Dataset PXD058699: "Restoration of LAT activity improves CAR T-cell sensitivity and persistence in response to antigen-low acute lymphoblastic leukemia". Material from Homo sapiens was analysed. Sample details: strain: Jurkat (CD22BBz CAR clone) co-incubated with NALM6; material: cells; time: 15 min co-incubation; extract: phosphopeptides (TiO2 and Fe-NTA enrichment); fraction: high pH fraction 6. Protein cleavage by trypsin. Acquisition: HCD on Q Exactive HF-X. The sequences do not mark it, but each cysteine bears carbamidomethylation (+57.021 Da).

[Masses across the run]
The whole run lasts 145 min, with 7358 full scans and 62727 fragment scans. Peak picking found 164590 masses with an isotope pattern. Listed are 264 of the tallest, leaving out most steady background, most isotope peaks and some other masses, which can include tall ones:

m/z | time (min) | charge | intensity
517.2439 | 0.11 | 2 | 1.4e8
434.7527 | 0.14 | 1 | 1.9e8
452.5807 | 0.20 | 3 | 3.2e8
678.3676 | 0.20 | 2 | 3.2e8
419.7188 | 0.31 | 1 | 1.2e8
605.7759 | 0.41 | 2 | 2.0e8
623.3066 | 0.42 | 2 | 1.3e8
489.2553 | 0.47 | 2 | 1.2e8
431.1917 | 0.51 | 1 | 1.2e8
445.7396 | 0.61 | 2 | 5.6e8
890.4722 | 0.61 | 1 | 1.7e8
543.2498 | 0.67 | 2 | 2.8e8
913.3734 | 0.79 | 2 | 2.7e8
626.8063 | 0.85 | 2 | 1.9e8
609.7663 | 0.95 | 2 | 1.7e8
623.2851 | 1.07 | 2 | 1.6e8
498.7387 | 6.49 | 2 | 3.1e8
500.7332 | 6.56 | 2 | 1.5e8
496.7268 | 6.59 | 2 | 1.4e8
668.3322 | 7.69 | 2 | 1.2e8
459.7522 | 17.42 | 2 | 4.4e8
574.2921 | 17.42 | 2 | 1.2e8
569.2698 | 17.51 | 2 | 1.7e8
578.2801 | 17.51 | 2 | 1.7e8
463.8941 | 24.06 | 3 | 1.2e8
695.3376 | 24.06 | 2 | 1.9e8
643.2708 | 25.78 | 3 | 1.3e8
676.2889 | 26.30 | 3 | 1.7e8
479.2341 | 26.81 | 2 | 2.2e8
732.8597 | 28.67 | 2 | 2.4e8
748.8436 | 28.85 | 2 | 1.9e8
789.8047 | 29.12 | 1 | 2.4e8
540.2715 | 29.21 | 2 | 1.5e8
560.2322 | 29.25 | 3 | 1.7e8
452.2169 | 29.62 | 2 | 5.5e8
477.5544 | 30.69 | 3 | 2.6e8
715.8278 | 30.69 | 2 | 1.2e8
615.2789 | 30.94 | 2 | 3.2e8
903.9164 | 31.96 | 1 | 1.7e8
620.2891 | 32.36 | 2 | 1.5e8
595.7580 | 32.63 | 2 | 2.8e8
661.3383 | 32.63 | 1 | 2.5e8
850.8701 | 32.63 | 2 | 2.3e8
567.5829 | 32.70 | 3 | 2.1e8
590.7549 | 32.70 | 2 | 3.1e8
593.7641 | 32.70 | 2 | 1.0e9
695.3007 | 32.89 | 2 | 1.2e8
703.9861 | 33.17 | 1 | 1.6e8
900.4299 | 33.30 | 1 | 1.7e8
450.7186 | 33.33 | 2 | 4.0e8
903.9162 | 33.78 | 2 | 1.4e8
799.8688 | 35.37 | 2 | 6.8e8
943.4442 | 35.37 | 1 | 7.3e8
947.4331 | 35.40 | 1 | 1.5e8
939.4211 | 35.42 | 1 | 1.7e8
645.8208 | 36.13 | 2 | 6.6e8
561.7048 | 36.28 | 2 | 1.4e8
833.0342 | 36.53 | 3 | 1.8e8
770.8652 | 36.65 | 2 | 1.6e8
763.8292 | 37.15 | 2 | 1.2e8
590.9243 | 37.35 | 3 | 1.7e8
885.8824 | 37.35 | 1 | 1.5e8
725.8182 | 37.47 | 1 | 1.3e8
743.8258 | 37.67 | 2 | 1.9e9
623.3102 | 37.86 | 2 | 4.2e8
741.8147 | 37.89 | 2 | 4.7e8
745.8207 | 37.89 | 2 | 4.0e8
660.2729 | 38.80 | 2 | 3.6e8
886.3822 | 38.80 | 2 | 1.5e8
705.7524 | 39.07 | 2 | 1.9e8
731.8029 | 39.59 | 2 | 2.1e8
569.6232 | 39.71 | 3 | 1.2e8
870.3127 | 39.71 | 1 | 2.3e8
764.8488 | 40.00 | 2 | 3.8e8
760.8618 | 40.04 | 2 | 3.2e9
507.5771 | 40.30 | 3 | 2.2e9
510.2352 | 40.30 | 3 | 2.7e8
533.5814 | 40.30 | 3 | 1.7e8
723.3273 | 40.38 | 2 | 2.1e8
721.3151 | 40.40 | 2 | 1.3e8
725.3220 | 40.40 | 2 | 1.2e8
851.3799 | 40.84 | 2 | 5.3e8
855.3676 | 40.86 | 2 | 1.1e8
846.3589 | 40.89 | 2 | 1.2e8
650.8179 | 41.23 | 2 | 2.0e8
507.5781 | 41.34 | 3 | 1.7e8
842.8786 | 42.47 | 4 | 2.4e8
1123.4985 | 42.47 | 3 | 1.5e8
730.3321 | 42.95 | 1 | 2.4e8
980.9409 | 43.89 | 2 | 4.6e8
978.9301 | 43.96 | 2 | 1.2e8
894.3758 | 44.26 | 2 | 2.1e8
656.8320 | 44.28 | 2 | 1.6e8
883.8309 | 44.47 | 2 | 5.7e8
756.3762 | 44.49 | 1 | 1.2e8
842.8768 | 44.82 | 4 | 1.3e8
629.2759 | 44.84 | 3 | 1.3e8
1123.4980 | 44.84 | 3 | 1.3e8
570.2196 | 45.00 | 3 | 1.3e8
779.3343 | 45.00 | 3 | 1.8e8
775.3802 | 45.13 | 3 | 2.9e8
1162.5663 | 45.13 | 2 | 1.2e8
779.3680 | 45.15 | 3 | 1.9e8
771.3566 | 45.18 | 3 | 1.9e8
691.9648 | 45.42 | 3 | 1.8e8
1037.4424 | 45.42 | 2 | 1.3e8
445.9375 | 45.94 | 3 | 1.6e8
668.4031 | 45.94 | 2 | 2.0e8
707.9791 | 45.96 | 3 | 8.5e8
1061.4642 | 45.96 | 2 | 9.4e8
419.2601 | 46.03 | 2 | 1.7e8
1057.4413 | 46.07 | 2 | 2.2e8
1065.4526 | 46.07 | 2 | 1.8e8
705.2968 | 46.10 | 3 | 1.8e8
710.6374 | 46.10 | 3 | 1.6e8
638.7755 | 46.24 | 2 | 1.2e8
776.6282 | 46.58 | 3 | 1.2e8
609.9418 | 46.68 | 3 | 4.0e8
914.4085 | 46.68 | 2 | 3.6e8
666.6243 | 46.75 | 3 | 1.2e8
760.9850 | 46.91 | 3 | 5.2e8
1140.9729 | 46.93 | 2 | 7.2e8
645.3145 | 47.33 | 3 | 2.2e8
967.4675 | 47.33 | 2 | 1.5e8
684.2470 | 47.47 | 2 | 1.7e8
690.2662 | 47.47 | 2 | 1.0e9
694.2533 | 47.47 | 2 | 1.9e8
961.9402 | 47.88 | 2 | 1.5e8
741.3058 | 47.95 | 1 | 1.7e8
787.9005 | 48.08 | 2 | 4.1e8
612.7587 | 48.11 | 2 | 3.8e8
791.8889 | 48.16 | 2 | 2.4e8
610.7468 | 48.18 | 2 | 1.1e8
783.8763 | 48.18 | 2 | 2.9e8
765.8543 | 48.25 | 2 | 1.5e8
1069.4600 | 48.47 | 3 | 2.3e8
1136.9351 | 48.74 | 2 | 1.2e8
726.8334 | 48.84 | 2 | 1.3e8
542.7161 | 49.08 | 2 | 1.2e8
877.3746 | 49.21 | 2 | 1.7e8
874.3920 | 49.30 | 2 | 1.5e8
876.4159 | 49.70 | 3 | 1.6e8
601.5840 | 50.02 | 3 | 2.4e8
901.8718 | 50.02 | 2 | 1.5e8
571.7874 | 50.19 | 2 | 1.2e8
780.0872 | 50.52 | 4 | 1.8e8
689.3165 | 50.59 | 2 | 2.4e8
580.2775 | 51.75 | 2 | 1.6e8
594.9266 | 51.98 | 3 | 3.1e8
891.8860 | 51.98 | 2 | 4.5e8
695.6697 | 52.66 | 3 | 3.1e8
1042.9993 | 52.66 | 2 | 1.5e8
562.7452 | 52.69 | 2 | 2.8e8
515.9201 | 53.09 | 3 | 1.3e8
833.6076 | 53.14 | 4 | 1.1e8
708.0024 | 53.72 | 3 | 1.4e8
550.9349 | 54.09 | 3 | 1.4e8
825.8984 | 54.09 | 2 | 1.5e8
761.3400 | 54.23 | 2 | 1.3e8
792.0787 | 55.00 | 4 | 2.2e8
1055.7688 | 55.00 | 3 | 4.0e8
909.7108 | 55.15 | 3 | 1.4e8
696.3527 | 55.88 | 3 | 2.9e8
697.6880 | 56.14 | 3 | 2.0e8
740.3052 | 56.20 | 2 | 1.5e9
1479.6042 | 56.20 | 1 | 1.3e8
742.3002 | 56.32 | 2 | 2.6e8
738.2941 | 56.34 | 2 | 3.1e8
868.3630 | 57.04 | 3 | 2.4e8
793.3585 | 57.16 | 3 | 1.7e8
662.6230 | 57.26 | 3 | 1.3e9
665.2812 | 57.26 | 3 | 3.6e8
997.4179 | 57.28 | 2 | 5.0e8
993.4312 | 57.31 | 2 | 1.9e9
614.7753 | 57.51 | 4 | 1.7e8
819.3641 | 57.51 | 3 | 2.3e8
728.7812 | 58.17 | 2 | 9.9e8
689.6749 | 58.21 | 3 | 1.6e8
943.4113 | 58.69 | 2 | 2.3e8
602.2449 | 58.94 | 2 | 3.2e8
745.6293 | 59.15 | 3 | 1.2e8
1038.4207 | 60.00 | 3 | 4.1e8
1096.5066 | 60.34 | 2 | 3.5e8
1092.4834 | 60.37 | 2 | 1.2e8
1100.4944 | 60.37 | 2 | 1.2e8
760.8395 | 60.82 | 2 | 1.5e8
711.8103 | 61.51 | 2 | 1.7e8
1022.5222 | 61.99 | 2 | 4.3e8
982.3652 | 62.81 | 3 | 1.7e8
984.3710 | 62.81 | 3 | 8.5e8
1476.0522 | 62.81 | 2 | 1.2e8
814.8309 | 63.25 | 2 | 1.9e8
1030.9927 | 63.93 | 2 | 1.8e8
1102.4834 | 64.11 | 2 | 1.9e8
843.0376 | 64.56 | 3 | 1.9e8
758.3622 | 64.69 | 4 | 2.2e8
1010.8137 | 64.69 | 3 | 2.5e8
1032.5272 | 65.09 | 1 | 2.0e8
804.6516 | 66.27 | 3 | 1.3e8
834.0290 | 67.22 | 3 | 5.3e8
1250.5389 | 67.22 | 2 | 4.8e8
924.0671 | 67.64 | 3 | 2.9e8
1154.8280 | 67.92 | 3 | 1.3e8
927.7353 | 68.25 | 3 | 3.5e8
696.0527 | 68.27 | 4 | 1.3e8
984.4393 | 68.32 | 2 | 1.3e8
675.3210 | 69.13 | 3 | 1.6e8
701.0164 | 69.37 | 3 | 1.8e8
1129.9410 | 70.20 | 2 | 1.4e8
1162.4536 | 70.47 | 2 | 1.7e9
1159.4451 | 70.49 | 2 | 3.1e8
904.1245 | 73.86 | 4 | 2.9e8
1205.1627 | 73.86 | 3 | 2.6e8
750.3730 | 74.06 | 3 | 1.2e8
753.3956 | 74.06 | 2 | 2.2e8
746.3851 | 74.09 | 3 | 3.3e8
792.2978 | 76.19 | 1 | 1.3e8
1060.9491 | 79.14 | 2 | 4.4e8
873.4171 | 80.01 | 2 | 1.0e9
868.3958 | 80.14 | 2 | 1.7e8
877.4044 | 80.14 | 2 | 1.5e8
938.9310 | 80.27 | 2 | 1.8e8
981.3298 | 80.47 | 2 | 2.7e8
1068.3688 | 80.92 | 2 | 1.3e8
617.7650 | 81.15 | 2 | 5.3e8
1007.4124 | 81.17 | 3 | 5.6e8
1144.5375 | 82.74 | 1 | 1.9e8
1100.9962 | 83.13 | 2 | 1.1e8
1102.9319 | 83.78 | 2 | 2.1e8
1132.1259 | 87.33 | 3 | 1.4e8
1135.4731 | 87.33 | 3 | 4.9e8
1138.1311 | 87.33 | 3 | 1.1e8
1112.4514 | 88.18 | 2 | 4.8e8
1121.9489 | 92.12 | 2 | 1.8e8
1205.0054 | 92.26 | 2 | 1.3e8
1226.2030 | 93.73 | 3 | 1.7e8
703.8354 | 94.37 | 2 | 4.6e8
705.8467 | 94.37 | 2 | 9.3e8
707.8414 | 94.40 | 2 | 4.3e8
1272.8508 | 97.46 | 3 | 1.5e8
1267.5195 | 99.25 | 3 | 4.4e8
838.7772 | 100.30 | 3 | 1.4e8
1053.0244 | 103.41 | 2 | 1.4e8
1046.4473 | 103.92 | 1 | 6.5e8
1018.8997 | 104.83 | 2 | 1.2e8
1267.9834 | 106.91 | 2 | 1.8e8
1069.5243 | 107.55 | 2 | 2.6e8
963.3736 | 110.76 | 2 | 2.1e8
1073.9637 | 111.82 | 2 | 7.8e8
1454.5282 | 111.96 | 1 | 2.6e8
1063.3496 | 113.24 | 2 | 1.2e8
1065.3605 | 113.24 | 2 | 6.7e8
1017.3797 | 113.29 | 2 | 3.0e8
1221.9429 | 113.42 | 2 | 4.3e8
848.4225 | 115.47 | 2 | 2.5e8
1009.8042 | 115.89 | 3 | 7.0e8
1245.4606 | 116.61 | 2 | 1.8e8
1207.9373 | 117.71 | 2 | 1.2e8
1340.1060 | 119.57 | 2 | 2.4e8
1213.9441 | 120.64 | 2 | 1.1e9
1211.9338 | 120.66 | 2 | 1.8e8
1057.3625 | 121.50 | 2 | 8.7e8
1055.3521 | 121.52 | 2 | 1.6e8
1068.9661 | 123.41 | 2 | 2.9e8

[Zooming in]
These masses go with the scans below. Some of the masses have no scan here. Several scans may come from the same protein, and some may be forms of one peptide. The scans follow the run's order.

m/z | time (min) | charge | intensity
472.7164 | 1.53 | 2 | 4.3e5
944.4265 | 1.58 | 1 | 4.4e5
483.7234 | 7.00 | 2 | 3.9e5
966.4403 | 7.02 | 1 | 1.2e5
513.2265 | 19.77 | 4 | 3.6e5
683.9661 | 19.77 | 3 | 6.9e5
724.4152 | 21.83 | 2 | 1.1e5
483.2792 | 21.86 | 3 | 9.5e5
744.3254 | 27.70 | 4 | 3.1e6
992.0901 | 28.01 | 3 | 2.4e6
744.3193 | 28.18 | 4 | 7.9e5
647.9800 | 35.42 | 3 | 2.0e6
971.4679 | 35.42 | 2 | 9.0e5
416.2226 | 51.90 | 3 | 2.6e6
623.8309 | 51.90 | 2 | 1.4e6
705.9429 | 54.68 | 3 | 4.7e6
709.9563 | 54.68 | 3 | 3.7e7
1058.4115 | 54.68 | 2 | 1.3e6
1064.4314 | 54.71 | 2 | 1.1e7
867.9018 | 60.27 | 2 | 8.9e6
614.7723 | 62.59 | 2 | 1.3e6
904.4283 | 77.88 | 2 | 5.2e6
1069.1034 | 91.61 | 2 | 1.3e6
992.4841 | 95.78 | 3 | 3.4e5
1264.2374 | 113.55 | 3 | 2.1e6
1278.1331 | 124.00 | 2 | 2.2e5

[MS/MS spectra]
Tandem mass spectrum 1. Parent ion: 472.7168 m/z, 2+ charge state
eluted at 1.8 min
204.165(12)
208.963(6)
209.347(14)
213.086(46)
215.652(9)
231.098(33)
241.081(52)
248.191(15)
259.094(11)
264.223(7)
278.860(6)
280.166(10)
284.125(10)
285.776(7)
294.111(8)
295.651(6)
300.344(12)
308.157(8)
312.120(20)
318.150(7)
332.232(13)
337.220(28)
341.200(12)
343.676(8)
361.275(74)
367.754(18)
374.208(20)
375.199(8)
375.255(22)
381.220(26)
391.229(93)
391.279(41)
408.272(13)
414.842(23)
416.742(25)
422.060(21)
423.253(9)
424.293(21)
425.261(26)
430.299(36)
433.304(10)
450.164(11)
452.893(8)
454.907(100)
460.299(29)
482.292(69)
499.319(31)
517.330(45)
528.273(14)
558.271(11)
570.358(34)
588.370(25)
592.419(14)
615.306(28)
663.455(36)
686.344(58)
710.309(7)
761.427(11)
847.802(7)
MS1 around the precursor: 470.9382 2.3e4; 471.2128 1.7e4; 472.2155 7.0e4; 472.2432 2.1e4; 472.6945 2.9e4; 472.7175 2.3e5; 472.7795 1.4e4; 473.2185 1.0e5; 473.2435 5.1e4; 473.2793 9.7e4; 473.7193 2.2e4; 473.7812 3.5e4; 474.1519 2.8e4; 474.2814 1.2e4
Possible sequences:
1. EEASS(ph)PLK(+4)	0.99
Ion assignments:
215.652 y4-H3PO4++
231.098 a2
241.081 b2-H2O
259.094 b2
264.223 y2
308.157 y5++
312.120 b3-H2O
343.676 y6++
361.275 y3
430.299 y4-H3PO4
517.330 y5-H3PO4
528.273 y4
588.370 y6-H3PO4
615.306 y5
686.344 y6

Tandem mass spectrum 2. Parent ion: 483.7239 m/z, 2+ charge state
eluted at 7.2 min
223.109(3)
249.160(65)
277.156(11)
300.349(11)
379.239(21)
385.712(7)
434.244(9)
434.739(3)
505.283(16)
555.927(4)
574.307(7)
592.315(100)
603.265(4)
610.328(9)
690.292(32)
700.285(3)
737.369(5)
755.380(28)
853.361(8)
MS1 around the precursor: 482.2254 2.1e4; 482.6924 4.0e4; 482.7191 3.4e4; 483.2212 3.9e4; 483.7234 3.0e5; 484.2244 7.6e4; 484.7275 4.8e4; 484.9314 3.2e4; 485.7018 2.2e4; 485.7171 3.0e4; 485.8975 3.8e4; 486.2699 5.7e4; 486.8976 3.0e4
Possible sequences:
1. LYSGS(ph)PTR(+6)	0.98
Ion assignments:
249.160 a2
277.156 b2
379.239 y3
434.739 parent-H3PO4++
505.283 y5-H3PO4
592.315 y6-H3PO4
603.265 y5
690.292 y6
755.380 y7-H3PO4
853.361 y7

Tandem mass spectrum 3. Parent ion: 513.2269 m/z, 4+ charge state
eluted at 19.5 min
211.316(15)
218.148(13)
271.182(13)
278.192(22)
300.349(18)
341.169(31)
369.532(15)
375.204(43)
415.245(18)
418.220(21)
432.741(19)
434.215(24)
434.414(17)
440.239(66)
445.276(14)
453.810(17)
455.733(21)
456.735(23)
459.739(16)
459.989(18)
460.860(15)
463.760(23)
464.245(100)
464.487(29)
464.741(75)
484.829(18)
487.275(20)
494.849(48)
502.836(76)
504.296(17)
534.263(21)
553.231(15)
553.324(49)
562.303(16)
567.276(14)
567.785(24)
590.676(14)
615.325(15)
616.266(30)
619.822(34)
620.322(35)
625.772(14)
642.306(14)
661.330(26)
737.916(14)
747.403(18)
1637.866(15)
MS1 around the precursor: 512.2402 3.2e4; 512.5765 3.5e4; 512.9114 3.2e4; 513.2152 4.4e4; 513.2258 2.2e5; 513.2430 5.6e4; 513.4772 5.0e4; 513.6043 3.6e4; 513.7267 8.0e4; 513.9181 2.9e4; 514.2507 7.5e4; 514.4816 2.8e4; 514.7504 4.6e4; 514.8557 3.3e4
Possible sequences:
1. S(ph)SR(+6)S(ph)VEDDK(+4)EGHLVCR(+6)	0.30
2. SS(ph)R(+6)S(ph)VEDDK(+4)EGHLVCR(+6)	0.30
3. S(ph)S(ph)R(+6)SVEDDK(+4)EGHLVCR(+6)	0.25
Ion assignments, taking the likeliest candidate:
341.169 y2
375.204 y9+++
440.239 y3
553.324 y4
562.303 y9++
619.822 y10++
620.322 y10++ iso1
747.403 y6

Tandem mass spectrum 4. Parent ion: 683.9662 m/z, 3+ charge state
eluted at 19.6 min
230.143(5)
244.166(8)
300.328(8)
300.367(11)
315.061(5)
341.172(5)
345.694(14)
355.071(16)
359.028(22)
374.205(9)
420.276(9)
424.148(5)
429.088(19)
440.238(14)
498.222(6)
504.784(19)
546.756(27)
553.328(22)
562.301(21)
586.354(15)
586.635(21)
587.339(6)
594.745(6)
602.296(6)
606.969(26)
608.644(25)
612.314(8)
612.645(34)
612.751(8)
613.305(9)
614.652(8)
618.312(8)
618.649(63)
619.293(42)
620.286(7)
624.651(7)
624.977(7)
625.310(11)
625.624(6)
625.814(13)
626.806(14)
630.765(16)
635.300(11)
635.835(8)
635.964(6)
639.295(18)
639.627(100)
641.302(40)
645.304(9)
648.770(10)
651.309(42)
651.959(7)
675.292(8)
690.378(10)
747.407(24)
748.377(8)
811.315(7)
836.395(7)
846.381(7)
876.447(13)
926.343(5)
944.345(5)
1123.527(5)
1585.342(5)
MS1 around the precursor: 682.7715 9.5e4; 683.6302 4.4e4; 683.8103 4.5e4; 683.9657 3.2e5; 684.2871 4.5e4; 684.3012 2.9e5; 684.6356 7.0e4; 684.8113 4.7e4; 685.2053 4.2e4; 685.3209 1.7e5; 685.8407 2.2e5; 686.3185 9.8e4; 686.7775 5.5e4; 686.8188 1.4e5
Possible sequences:
1. S(ph)S(ph)R(+6)SVEDDK(+4)EGHLVCR(+6)	0.35
2. S(ph)SR(+6)S(ph)VEDDK(+4)EGHLVCR(+6)	0.35
3. SS(ph)R(+6)S(ph)VEDDK(+4)EGHLVCR(+6)	0.25
Ion assignments, taking the likeliest candidate:
341.172 y2
345.694 y5++
374.205 y6++
440.238 y3
504.784 y8++
553.328 y4
562.301 y9++
651.309 parent-H3PO4+++
690.378 y5
747.407 y6
876.447 y7
944.345 b8-H3PO4

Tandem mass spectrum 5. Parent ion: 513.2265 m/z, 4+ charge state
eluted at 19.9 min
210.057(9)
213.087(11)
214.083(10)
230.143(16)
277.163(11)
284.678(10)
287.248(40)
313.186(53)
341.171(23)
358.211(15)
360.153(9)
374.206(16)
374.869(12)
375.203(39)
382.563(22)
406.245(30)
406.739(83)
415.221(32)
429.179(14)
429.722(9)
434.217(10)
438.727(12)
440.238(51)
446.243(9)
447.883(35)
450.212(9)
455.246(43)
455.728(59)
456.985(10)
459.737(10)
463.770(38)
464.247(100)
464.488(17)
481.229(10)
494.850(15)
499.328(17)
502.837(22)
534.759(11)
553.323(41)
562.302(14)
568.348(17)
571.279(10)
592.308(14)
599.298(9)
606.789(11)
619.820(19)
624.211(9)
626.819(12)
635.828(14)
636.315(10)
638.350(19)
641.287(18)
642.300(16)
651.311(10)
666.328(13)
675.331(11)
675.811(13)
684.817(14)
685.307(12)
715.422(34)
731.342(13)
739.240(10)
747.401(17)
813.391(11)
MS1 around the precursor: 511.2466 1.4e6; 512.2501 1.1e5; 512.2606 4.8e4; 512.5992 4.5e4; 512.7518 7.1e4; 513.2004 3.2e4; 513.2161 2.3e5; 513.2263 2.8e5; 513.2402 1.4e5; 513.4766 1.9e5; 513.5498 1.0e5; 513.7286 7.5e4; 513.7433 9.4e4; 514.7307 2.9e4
Possible sequences:
1. SS(ph)R(+6)S(ph)VEDDK(+4)EGHLVCR(+6)	0.30
2. S(ph)SR(+6)S(ph)VEDDK(+4)EGHLVCR(+6)	0.25
3. S(ph)S(ph)R(+6)SVEDDK(+4)EGHLVCR(+6)	0.20
Ion assignments, taking the likeliest candidate:
277.163 y4++
341.171 y2
374.206 y6++
375.203 y9+++
429.722 y7-H2O++
434.217 internal DK(+4)EG
438.727 y7++
440.238 y3
553.323 y4
562.302 y9++
619.820 y10++
675.331 y11-H2O++
747.401 y6

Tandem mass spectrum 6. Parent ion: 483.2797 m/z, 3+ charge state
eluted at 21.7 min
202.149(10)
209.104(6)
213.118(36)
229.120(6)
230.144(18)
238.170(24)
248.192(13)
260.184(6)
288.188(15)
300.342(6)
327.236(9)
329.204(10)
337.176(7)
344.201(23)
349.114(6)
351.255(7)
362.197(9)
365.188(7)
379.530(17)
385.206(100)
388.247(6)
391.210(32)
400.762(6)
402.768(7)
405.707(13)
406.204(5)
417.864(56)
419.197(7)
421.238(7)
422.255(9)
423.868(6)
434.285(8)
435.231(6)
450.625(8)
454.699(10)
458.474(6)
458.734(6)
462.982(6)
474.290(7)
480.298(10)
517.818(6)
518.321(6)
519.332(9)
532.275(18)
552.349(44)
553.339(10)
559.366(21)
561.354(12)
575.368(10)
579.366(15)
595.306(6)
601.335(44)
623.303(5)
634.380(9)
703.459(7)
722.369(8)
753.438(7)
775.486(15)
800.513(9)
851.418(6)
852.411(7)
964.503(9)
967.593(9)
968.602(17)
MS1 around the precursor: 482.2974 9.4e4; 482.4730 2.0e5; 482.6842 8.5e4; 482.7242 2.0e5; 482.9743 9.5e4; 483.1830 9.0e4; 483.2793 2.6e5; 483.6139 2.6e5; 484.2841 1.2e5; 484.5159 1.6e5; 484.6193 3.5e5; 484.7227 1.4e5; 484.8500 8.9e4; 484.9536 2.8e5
Possible sequences:
1. NK(+4)PR(+6)S(ph)PVVELSK(+4)	0.99
Ion assignments:
230.144 b2-NH3
238.170 y2
288.188 b5-H3PO4++
337.176 b5++
351.255 y3
388.247 y7++
435.231 b7++
450.625 parent-H3PO4+++
480.298 y4
552.349 y10-H3PO4++
561.354 y5-H2O
575.368 b5-H3PO4
579.366 y5
601.335 y10++
623.303 internal PR(+6)S(ph)PV
722.369 internal PR(+6)S(ph)PVV
775.486 y7

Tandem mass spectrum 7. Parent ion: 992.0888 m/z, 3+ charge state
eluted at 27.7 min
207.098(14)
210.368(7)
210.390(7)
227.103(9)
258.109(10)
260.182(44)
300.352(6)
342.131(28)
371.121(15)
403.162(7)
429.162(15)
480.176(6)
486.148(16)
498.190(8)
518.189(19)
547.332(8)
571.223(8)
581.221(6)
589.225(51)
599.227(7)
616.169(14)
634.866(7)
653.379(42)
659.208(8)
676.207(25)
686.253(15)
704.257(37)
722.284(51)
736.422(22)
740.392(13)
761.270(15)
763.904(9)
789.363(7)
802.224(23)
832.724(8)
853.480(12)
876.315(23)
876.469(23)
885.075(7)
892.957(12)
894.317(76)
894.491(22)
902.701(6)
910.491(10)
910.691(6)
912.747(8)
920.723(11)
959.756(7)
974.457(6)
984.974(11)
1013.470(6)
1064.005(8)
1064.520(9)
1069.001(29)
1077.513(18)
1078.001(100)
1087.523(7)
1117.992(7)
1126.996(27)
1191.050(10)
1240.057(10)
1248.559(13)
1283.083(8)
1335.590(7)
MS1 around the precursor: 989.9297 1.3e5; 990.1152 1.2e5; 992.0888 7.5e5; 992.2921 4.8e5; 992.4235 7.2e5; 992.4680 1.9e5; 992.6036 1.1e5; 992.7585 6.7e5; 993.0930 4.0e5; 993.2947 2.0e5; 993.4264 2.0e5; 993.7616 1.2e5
Possible sequences:
1. R(+6)PGTQGHLGPEK(+4)EEEES(ph)DGEPEDSSTS	0.99
Ion assignments:
207.098 y2
260.182 b2
342.131 internal PED
429.162 internal PEDS
634.866 b12++
722.284 y7
740.392 b7
763.904 b14++
853.480 b8
892.957 b16++
910.491 b9
984.974 b18-H3PO4++
1013.470 b19-H3PO4++
1078.001 b20-H3PO4++
1117.992 b20-H2O++
1126.996 b20++
1191.050 b22-H3PO4++
1240.057 b22++
1248.559 b23-H3PO4++
1335.590 b25-H3PO4++

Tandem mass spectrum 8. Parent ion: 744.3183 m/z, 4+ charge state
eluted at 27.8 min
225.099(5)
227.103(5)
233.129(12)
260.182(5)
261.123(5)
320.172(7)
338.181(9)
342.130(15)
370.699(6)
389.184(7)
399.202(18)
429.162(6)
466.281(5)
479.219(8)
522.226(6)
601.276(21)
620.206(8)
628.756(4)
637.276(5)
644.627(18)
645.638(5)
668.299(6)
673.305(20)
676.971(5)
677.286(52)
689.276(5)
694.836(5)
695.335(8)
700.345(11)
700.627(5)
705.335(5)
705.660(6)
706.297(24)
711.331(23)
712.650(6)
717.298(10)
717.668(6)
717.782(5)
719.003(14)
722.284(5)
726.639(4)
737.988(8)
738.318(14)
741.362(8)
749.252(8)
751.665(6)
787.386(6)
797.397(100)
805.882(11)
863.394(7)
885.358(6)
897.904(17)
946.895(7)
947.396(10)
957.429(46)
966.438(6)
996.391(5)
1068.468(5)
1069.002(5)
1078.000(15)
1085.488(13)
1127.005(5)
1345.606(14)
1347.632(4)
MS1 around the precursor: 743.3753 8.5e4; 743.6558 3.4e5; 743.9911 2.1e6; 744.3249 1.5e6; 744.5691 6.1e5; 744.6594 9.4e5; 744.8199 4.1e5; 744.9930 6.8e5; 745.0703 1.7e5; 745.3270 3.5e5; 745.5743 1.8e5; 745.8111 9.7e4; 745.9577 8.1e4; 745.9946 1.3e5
Possible sequences: no reliable match

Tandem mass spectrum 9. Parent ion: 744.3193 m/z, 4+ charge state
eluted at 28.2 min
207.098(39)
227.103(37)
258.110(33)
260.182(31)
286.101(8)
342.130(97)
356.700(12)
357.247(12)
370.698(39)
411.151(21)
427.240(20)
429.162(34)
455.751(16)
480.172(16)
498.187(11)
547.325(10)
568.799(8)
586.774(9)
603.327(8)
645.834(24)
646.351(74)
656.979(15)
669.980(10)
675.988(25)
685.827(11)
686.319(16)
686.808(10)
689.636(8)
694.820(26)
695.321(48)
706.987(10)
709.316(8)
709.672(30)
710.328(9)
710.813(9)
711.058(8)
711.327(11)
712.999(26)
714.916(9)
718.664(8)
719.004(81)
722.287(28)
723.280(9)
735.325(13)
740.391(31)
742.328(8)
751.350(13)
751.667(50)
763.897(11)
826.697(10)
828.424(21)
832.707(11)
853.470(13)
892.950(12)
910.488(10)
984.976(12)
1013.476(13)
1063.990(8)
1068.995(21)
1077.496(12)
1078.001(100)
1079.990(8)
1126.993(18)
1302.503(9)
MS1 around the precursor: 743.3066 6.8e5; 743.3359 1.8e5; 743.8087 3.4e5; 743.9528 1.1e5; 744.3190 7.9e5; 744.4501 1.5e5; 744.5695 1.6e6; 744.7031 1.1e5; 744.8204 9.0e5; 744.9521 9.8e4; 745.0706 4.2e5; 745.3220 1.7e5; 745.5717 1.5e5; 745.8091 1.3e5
The same neutral mass as scan 7, at another charge and at about the same time. Recurring here: that scan's b7, b8, b9, b14++, b16++, b20++, y2 and y7.
Possible sequences:
1. R(+6)PGTQGHLGPEK(+4)EEEES(ph)DGEPEDSSTS	0.99
Ion assignments:
207.098 y2
260.182 b2
342.130 internal PED
370.698 b7++
427.240 b8++
429.162 internal PEDS
455.751 b9++
568.799 b11++
603.327 b6
689.636 b18+++
722.287 y7
740.391 b7
751.667 b20+++
763.897 b14++
828.424 b15++
853.470 b8
892.950 b16++
910.488 b9
984.976 b18-H3PO4++
1013.476 b19-H3PO4++
1078.001 b20-H3PO4++
1126.993 b20++

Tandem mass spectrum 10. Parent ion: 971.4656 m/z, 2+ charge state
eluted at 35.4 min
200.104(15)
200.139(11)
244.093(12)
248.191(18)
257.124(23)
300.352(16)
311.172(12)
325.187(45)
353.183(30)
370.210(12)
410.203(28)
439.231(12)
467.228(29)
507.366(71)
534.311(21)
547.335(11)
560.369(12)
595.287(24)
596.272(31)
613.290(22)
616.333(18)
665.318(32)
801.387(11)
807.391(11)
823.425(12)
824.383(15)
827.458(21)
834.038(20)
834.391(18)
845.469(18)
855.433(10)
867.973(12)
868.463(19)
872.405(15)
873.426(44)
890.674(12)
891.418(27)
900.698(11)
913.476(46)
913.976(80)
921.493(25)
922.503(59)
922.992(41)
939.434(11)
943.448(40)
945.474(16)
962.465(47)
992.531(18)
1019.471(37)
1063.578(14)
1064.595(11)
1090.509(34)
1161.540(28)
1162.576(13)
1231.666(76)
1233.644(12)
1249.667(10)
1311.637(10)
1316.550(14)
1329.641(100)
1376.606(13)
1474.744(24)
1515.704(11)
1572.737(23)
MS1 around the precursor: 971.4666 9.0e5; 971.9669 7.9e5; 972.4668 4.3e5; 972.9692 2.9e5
Possible sequences:
1. QAGIGGEPAAAGAGCS(ph)PR(+6)PK(+4)	0.99
Ion assignments:
200.104 b2
244.093 internal GGE
248.191 y2
257.124 b3
311.172 internal PAAA
353.183 b4-NH3
370.210 b4
410.203 b5-NH3
439.231 internal PAAAGA
467.228 b6-NH3
507.366 y4
595.287 b7-H2O
596.272 b7-NH3
613.290 b7
616.333 y13-H3PO4++
665.318 y13++
834.391 y6
891.418 y7
921.493 y9-H3PO4
962.465 y8
992.531 y10-H3PO4
1019.471 y9
1063.578 y11-H3PO4
1090.509 y10
1161.540 y11
1231.666 y13-H3PO4
1311.637 y13-H2O
1329.641 y13
1474.744 y16-H3PO4
1515.704 y15
1572.737 y16

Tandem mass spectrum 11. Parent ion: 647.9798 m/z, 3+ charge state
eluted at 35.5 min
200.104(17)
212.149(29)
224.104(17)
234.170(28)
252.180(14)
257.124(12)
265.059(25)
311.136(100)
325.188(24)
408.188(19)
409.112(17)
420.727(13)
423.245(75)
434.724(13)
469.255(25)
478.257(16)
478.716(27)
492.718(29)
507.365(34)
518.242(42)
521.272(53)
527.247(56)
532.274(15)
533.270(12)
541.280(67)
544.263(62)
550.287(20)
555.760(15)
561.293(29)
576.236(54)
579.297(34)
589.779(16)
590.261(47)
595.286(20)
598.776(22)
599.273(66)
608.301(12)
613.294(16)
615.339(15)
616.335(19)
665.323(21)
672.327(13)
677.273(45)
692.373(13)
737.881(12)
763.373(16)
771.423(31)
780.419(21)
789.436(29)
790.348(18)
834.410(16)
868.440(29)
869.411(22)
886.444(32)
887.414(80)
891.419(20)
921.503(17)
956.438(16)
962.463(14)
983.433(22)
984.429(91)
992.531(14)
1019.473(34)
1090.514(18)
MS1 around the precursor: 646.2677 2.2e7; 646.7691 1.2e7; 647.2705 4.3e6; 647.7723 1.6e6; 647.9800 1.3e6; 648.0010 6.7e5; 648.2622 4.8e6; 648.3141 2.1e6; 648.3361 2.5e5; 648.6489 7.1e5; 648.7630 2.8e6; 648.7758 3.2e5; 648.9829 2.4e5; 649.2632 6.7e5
The same neutral mass as scan 10, in a different charge state and at about the same time. Recurring here: scan 10's b3, b7, y4, y7, y8, y9, y10 and y13++.
Possible sequences:
1. QAGIGGEPAAAGAGCS(ph)PR(+6)PK(+4)	0.99
Ion assignments:
200.104 b2
257.124 b3
507.365 y4
595.286 b7-H2O
613.294 b7
616.335 y13-H3PO4++
665.323 y13++
737.881 y16-H3PO4++
763.373 b9-H2O
891.419 y7
921.503 y9-H3PO4
962.463 y8
992.531 y10-H3PO4
1019.473 y9
1090.514 y10

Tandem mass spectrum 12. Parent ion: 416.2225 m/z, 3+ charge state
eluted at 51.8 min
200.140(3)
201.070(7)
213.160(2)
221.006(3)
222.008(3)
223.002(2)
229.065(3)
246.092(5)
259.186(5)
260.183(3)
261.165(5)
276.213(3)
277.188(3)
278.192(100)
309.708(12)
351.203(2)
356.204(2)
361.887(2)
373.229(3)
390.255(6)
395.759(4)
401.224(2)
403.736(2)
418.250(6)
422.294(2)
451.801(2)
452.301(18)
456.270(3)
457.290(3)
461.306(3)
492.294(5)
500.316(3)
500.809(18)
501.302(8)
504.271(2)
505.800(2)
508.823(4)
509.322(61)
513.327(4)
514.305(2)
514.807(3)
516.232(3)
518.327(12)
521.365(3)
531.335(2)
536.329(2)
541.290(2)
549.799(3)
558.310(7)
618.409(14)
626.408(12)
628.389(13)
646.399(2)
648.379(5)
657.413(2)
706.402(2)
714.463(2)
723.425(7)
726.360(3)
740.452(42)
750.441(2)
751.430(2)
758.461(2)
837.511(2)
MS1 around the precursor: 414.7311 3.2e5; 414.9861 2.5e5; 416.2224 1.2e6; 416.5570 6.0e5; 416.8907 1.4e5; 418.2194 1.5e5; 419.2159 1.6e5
Possible sequences:
1. MNLR(+6)PLGT(ph)PR(+6)	0.99
Ion assignments:
229.065 b2-NH3
246.092 b2
260.183 y2-H2O
261.165 y2-NH3
276.213 internal LR(+6)
278.192 y2
390.255 internal NLR(+6)
395.759 y7-H3PO4++
418.250 y4-H3PO4
452.301 y8-H3PO4++
504.271 b4-NH3
509.322 y9-H3PO4++
516.232 y4
531.335 y5-H3PO4
549.799 y9-NH3++
558.310 y9++
628.389 y6-H3PO4
726.360 y6

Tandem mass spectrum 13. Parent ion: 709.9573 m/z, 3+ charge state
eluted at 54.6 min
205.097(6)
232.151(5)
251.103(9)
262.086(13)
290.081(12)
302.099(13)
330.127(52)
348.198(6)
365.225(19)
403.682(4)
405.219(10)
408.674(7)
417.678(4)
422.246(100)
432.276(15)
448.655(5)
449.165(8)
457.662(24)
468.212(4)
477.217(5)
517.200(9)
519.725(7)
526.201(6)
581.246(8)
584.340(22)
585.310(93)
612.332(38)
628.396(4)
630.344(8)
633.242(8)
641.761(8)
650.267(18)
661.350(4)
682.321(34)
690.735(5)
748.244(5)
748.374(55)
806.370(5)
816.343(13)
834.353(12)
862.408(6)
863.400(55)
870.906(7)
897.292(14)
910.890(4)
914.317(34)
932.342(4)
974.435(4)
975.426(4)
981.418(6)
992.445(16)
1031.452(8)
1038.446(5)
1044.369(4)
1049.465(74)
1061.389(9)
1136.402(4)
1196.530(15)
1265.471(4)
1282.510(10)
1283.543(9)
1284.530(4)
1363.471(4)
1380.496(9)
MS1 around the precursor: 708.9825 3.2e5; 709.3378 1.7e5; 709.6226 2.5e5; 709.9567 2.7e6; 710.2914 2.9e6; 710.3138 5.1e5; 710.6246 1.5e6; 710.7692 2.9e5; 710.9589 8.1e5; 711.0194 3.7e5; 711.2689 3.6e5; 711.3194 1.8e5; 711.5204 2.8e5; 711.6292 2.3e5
Possible sequences:
1. CEER(+6)S(ph)PSFGEDYYGPSR(+6)	0.99
Ion assignments:
205.097 internal FG
262.086 a2
290.081 b2
302.099 internal GED
330.127 internal R(+6)S(ph)
348.198 y3-NH3
365.225 y3
405.219 y4-NH3
417.678 b7-H3PO4++
422.246 y4
449.165 internal FGED
457.662 b7-H2O++
519.725 b9-H3PO4++
581.246 b4
585.310 y5
633.242 b10++
641.761 b11-H3PO4++
650.267 b5-H3PO4
748.244 b5
748.374 y6
834.353 b7-H3PO4
863.400 y7
870.906 y15-H3PO4++
910.890 y15-H2O++
914.317 b7-H2O
974.435 y8-H2O
975.426 y8-NH3
981.418 b8-H3PO4
992.445 y8
1031.452 y9-H2O
1038.446 b9-H3PO4
1049.465 y9
1061.389 b8-H2O
1196.530 y10
1265.471 b10
1282.510 b11-H3PO4
1363.471 b11-NH3
1380.496 b11

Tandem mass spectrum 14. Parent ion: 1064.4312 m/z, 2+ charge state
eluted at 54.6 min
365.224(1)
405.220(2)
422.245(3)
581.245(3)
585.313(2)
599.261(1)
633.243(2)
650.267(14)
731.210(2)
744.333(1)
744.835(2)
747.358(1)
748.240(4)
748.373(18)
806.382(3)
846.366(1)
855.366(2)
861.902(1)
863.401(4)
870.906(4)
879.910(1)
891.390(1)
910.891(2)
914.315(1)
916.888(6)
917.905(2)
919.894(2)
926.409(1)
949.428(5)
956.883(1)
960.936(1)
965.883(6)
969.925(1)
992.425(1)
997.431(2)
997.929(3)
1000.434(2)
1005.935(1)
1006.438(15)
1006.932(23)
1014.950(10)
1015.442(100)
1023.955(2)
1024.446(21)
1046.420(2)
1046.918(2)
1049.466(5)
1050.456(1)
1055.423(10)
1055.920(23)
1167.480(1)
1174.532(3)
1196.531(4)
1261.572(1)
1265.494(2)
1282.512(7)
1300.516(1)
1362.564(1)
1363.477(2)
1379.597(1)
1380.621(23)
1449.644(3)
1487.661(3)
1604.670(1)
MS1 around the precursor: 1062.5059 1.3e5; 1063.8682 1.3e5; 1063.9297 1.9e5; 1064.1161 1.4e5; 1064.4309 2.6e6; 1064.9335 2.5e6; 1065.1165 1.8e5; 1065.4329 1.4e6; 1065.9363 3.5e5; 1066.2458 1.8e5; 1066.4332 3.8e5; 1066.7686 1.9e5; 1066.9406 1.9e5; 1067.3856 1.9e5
Same neutral mass as scan 13, at another charge and at about the same time. The peaks in common include scan 13's b5, y3, y4, y5, y6, y7, y9 and y10.
Possible sequences:
1. CEER(+6)S(ph)PSFGEDYYGPSR(+6)	0.99
Ion assignments:
365.224 y3
405.220 y4-NH3
422.245 y4
581.245 b4
585.313 y5
650.267 b5-H3PO4
731.210 b5-NH3
748.240 b5
748.373 y6
806.382 y14-H3PO4++
846.366 y7-NH3
855.366 y14++
863.401 y7
870.906 y15-H3PO4++
910.891 y15-H2O++
914.315 b7-H2O
919.894 y15++
1015.442 parent-H3PO4++
1049.466 y9
1055.423 parent-H2O++
1055.920 parent-NH3++
1167.480 b10-H3PO4
1196.531 y10
1282.512 b11-H3PO4
1363.477 b11-NH3
1380.621 y12
1449.644 y13-H3PO4

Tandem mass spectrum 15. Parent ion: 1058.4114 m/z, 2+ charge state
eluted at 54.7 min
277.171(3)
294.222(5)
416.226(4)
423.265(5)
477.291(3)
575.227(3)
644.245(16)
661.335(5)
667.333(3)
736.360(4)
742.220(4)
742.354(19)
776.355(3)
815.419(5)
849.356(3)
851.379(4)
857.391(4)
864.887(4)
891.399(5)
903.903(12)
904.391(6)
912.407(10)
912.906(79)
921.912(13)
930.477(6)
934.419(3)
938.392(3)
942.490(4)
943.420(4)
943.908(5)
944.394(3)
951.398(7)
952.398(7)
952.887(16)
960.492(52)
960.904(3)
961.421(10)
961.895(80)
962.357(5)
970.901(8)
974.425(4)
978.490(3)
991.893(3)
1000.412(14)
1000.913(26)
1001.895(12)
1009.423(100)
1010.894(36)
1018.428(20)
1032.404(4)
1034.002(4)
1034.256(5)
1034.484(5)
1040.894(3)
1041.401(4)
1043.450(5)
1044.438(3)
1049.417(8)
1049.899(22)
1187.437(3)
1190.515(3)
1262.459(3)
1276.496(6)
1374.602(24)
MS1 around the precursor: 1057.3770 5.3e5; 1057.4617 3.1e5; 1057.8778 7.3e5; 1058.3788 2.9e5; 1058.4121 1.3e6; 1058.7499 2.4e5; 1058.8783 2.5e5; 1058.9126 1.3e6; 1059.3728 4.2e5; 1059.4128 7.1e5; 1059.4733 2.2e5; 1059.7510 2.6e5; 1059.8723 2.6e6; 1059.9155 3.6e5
Possible sequences:
1. CEERS(ph)PSFGEDYYGPSR	0.99
Ion assignments:
416.226 y4
575.227 b4
644.245 b5-H3PO4
742.220 b5
742.354 y6
849.356 y14++
864.887 y15-H3PO4++
962.357 b16-H2O++
1009.423 parent-H3PO4++
1043.450 y9
1049.417 parent-H2O++
1049.899 parent-NH3++
1190.515 y10
1276.496 b11-H3PO4
1374.602 y12

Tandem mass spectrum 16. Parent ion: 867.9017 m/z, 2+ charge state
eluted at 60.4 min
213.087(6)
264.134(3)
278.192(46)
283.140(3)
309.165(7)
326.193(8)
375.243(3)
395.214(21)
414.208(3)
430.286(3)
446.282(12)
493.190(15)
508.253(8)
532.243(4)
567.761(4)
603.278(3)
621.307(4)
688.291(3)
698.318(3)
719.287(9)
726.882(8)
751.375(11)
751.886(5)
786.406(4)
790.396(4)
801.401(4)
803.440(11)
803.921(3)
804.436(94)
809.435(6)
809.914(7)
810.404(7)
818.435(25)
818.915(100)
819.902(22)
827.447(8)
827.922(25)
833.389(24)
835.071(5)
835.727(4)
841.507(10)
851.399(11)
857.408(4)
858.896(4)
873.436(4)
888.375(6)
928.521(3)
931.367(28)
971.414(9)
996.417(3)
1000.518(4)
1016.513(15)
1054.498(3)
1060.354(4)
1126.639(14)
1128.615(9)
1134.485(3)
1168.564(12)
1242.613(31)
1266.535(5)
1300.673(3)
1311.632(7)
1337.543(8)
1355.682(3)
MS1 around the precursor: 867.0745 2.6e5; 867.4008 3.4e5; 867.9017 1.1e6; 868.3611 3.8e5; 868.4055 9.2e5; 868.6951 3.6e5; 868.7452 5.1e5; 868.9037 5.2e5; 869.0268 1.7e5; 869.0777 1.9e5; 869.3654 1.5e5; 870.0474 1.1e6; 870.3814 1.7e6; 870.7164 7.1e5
Possible sequences: no confident match

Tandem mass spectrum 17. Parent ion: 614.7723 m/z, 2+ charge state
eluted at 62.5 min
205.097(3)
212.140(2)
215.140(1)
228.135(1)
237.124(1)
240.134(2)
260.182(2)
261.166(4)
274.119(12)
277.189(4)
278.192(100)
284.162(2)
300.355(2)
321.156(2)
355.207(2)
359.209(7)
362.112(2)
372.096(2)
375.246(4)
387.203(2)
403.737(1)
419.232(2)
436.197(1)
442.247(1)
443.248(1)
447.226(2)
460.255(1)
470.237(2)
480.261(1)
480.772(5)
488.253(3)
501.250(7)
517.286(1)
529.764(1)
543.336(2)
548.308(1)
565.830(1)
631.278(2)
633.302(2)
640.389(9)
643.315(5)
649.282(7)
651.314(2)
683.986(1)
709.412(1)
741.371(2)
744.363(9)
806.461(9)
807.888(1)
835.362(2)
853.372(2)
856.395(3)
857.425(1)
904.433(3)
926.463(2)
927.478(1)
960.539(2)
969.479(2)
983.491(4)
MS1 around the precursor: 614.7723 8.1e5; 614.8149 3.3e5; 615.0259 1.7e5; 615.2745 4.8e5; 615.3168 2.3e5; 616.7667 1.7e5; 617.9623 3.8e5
Possible sequences:
1. FGS(ph)LTYSDPR(+6)	0.99
Ion assignments:
205.097 b2
215.140 internal LT
260.182 y2-H2O
261.166 y2-NH3
274.119 b3-H3PO4
278.192 y2
372.096 b3
387.203 b4-H3PO4
488.253 b5-H3PO4
643.315 y5
651.314 b6-H3PO4
744.363 y6
853.372 b8-H3PO4
926.463 y8-H3PO4
983.491 y9-H3PO4

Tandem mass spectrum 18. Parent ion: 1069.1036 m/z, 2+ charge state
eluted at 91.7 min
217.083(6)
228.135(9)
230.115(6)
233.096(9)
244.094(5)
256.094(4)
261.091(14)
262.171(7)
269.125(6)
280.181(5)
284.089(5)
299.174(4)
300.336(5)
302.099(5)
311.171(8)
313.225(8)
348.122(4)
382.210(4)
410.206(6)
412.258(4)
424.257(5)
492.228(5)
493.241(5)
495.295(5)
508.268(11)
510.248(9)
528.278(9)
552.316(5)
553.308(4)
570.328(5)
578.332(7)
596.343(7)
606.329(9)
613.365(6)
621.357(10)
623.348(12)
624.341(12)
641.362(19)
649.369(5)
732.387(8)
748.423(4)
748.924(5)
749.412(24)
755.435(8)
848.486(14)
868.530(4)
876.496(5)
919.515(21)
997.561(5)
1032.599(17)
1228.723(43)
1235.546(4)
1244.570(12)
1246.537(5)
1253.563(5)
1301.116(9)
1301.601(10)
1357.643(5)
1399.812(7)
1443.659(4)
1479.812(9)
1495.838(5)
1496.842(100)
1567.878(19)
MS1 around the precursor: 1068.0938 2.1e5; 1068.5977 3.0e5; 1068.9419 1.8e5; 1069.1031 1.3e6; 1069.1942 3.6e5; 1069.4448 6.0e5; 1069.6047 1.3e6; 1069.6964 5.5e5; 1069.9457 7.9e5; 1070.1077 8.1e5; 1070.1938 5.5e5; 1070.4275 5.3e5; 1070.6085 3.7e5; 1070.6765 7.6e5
Possible sequences:
1. LGGLTQAPGNPVLAVQINQDK(+4)	0.99
Ion assignments:
228.135 b3
230.115 internal TQ
244.094 internal QD
269.125 internal PGN
299.174 internal AVQ
311.171 internal NPV
412.258 internal LAVQ
424.257 b5-H2O
508.268 y4
552.316 b6-H2O
570.328 b6
578.332 internal PGNPVL
613.365 a7
621.357 y5
623.348 b7-H2O
624.341 b7-NH3
641.362 b7
732.387 y6-NH3
748.924 y14++
749.412 y6
848.486 y7
919.515 y8
1032.599 y9
1228.723 y11
1479.812 y14-NH3
1496.842 y14
1567.878 y15

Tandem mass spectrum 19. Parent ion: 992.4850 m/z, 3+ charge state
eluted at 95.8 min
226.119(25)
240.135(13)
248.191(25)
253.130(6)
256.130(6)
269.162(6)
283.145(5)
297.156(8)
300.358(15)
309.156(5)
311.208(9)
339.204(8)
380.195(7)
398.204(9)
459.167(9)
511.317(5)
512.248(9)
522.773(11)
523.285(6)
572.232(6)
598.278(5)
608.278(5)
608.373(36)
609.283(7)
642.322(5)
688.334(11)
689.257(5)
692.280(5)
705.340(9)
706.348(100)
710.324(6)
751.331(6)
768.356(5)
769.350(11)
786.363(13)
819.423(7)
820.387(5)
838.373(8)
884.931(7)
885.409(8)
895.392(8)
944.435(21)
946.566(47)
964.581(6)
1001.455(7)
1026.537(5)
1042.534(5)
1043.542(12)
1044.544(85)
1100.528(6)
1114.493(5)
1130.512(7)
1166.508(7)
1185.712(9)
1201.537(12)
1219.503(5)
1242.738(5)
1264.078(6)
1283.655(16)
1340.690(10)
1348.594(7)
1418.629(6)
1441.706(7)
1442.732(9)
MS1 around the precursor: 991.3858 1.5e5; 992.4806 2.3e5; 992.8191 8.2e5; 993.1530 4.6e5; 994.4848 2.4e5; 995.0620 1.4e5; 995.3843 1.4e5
Possible sequences:
1. ETSTNGPVSQEAFSVTGPAAPGALPPPS(ph)PK(+4)	0.90
Ion assignments:
226.119 internal GPA
240.135 internal PAA
248.191 y2
256.130 internal TGP
297.156 internal GPAA
339.204 internal PGAL
459.167 internal PPPS(ph)
511.317 y5-H3PO4
512.248 y4
522.773 y10++
572.232 b6-H2O
608.373 y6-H3PO4
609.283 y5
688.334 y6-H2O
706.348 y6
768.356 b8-H2O
769.350 b8-NH3
786.363 b8
819.423 y7
946.566 y10-H3PO4
1001.455 b10
1026.537 y10-H2O
1044.544 y10
1130.512 b11
1185.712 y13-H3PO4
1201.537 b12
1242.738 y14-H3PO4
1283.655 y13
1340.690 y14
1348.594 b13
1418.629 b14-NH3

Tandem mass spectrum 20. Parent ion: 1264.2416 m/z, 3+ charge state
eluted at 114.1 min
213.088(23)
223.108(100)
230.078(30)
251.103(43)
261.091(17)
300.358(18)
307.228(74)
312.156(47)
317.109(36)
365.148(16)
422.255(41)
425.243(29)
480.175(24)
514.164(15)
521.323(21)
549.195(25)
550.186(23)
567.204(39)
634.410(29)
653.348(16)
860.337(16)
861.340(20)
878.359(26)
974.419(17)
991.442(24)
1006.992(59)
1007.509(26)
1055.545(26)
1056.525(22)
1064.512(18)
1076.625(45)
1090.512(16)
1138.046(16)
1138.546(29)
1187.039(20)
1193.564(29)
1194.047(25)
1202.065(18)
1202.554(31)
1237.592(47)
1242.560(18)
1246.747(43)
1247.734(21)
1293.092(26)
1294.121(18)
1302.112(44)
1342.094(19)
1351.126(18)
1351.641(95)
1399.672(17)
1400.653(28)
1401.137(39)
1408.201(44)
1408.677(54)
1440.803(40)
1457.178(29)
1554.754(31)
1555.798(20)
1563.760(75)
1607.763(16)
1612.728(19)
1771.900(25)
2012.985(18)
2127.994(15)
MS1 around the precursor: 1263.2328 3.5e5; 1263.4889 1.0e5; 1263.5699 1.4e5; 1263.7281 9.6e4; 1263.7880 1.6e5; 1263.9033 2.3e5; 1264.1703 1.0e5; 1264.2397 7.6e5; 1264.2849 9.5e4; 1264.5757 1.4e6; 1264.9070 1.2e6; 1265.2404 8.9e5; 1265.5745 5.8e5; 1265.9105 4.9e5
Possible sequences:
1. SYNDSPDVIVEAQFDGS(ph)DSEDGHGITQNVLVDGVK(+4)	0.65
2. SYNDSPDVIVEAQFDGSDS(ph)EDGHGITQNVLVDGVK(+4)	0.35
Ion assignments, taking the likeliest candidate:
213.088 internal PD
223.108 a2
230.078 internal ND
251.103 b2
307.228 y3
312.156 internal PDV
317.109 internal NDS
365.148 b3
422.255 y4
425.243 internal PDVI
480.175 b4
521.323 y5
549.195 b5-H2O
550.186 b5-NH3
567.204 b5
634.410 y6
860.337 b8-H2O
861.340 b8-NH3
878.359 b8
974.419 b9-NH3
991.442 b9
1006.992 y20-H3PO4++
1064.512 y21-H3PO4++
1076.625 y10
1090.512 b10
1138.046 y22-H3PO4++
1138.546 y22-H3PO4++ iso1
1187.039 y22++
1202.065 y23-H3PO4++
1237.592 y24-H3PO4++
1242.560 y23-NH3++
1246.747 y12
1302.112 y25-H3PO4++
1342.094 y25-H2O++
1351.126 y25++
1351.641 y26-H3PO4++
1400.653 y26++
1408.201 y27-H3PO4++
1440.803 y14
1457.178 y27++
1563.760 y30-H3PO4++
1612.728 y30++
1771.900 y17
2012.985 y20-H3PO4
2127.994 y21-H3PO4

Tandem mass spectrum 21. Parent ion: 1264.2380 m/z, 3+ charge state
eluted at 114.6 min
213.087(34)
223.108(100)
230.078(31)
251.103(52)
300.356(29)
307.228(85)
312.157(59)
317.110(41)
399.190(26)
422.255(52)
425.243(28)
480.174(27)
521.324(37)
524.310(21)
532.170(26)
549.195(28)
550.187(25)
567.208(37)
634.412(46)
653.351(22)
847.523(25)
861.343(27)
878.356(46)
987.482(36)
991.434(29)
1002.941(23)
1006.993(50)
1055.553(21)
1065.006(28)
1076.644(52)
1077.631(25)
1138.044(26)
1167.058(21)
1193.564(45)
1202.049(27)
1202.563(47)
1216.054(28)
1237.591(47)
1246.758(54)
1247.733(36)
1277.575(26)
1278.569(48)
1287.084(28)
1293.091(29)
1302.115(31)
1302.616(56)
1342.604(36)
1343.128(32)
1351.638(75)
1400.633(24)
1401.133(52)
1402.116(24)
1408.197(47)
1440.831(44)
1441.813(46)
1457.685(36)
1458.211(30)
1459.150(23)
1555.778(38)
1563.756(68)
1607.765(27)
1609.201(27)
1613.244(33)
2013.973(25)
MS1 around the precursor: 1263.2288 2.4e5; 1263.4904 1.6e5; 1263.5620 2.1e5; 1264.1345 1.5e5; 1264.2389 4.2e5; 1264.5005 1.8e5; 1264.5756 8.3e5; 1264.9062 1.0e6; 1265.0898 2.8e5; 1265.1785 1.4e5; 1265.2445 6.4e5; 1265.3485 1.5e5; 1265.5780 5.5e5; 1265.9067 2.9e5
Possible sequences:
1. SYNDSPDVIVEAQFDGS(ph)DSEDGHGITQNVLVDGVK(+4)	0.55
2. SYNDSPDVIVEAQFDGSDS(ph)EDGHGITQNVLVDGVK(+4)	0.45
Ion assignments, taking the likeliest candidate:
213.087 internal PD
223.108 a2
230.078 internal ND
251.103 b2
307.228 y3
312.157 internal PDV
317.110 internal NDS
399.190 internal SPDV
422.255 y4
425.243 internal PDVI
480.174 b4
521.324 y5
524.310 internal PDVIV
549.195 b5-H2O
550.187 b5-NH3
567.208 b5
634.412 y6
653.351 internal PDVIVE
847.523 y8
861.343 b8-NH3
878.356 b8
991.434 b9
1006.993 y20-H3PO4++
1076.644 y10
1138.044 y22-H3PO4++
1237.591 y24-H3PO4++
1277.575 y24-H2O++
1302.115 y25-H3PO4++
1302.616 y25-H3PO4++ iso1
1342.604 y25-NH3++
1351.638 y26-H3PO4++
1400.633 y26++
1401.133 y26++ iso1
1408.197 y27-H3PO4++
1440.831 y14
1563.756 y30-H3PO4++

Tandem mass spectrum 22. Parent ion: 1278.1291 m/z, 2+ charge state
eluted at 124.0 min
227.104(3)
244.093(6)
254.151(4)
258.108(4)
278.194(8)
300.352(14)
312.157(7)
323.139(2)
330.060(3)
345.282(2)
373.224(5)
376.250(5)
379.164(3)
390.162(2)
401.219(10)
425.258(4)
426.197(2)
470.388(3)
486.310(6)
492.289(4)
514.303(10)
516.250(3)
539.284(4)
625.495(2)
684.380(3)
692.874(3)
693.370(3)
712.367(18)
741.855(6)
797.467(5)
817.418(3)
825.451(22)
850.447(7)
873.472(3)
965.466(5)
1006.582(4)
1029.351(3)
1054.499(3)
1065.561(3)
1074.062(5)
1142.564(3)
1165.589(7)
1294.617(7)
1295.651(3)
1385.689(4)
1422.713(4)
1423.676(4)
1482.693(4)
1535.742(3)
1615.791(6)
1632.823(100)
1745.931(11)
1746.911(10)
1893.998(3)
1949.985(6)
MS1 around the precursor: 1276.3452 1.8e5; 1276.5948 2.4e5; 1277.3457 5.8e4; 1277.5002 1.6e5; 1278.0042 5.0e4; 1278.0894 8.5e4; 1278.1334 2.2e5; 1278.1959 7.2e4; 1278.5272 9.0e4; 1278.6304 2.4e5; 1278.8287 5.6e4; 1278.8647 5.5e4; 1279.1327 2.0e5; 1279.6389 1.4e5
Possible sequences:
1. DT(ph)LPVGFIPIQETVDTQEVAFR	0.99
Ion assignments:
254.151 internal PVG
258.108 internal QE
312.157 b3-H3PO4
401.219 internal PVGF
492.289 y4
514.303 internal PVGFI
712.367 b7-H3PO4
825.451 b8-H3PO4
850.447 y7
873.472 y15++
965.466 y8
1165.589 y10
1294.617 y11
1422.713 y12
1535.742 y13
1615.791 y14-NH3
1632.823 y14
1745.931 y15
1949.985 y17

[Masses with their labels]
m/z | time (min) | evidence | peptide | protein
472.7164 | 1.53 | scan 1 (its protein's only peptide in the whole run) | EEASS(ph)PLK(+4) | RERE (rests on one peptide)
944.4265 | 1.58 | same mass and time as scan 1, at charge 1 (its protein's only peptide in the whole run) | EEASS(ph)PLK(+4) | RERE (rests on one peptide)
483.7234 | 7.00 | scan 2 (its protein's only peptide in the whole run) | LYSGS(ph)PTR(+6) | WDR59 (rests on one peptide)
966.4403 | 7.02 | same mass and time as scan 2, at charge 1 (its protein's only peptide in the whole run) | LYSGS(ph)PTR(+6) | WDR59 (rests on one peptide)
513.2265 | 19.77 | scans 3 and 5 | SS(ph)R(+6)S(ph)VEDDK(+4)EGHLVCR(+6) (only a guess) | CLK3, if the peptide is right
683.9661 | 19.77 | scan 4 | S(ph)S(ph)R(+6)SVEDDK(+4)EGHLVCR(+6) (site uncertain) | CLK3
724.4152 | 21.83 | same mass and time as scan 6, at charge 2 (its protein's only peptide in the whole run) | NK(+4)PR(+6)S(ph)PVVELSK(+4) | GRK2 (rests on one peptide)
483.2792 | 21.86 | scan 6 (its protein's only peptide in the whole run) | NK(+4)PR(+6)S(ph)PVVELSK(+4) | GRK2 (rests on one peptide)
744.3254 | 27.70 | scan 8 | unlabelled | -
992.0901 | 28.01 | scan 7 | R(+6)PGTQGHLGPEK(+4)EEEES(ph)DGEPEDSSTS | DIS3L2
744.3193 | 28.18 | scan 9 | R(+6)PGTQGHLGPEK(+4)EEEES(ph)DGEPEDSSTS | DIS3L2
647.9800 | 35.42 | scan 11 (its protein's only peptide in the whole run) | QAGIGGEPAAAGAGCS(ph)PR(+6)PK(+4) | MSL1 (rests on one peptide)
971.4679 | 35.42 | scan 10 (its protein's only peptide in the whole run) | QAGIGGEPAAAGAGCS(ph)PR(+6)PK(+4) | MSL1 (rests on one peptide)
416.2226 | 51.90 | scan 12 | MNLR(+6)PLGT(ph)PR(+6) | DIS3L2
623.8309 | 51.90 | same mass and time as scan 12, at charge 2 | MNLR(+6)PLGT(ph)PR(+6) | DIS3L2
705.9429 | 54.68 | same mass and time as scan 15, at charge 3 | CEERS(ph)PSFGEDYYGPSR | CLK3
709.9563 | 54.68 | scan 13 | CEER(+6)S(ph)PSFGEDYYGPSR(+6) | CLK3
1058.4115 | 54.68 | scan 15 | CEERS(ph)PSFGEDYYGPSR | CLK3
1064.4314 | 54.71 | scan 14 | CEER(+6)S(ph)PSFGEDYYGPSR(+6) | CLK3
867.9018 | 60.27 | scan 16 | unlabelled | -
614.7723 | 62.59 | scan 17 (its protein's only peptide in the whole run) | FGS(ph)LTYSDPR(+6) | WDR59 (rests on one peptide)
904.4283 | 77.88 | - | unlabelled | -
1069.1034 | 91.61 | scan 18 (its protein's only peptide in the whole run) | LGGLTQAPGNPVLAVQINQDK(+4) | U2AF2 (rests on one peptide)
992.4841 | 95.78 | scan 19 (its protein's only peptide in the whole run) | ETSTNGPVSQEAFSVTGPAAPGALPPPS(ph)PK(+4) | ZNF598 (rests on one peptide)
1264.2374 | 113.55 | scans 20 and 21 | SYNDSPDVIVEAQFDGS(ph)DSEDGHGITQNVLVDGVK(+4) (site uncertain) | DIS3L2
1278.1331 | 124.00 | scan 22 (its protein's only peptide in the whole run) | DT(ph)LPVGFIPIQETVDTQEVAFR | MVB12B (rests on one peptide)

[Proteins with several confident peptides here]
- Scans 2 and 17: 2 peptides of GATOR2 complex protein WDR59 (WDR59, Q6PJI9). These scans cover residues 599-606 and 828-837 of its 974 residues.
- Scans 3, 4, 13, 14 and 15: 2 peptides of Dual specificity protein kinase CLK3 (CLK3, P49761). These scans cover residues 72-88 and 132-147 of its 490 residues. Scan 5 may belong here too.
- Scans 7, 9, 12, 20 and 21: 3 peptides of DIS3-like exonuclease 2 (DIS3L2, Q8IYB7). These scans cover residues 8-17, 157-191 and 859-885 of its 885 residues.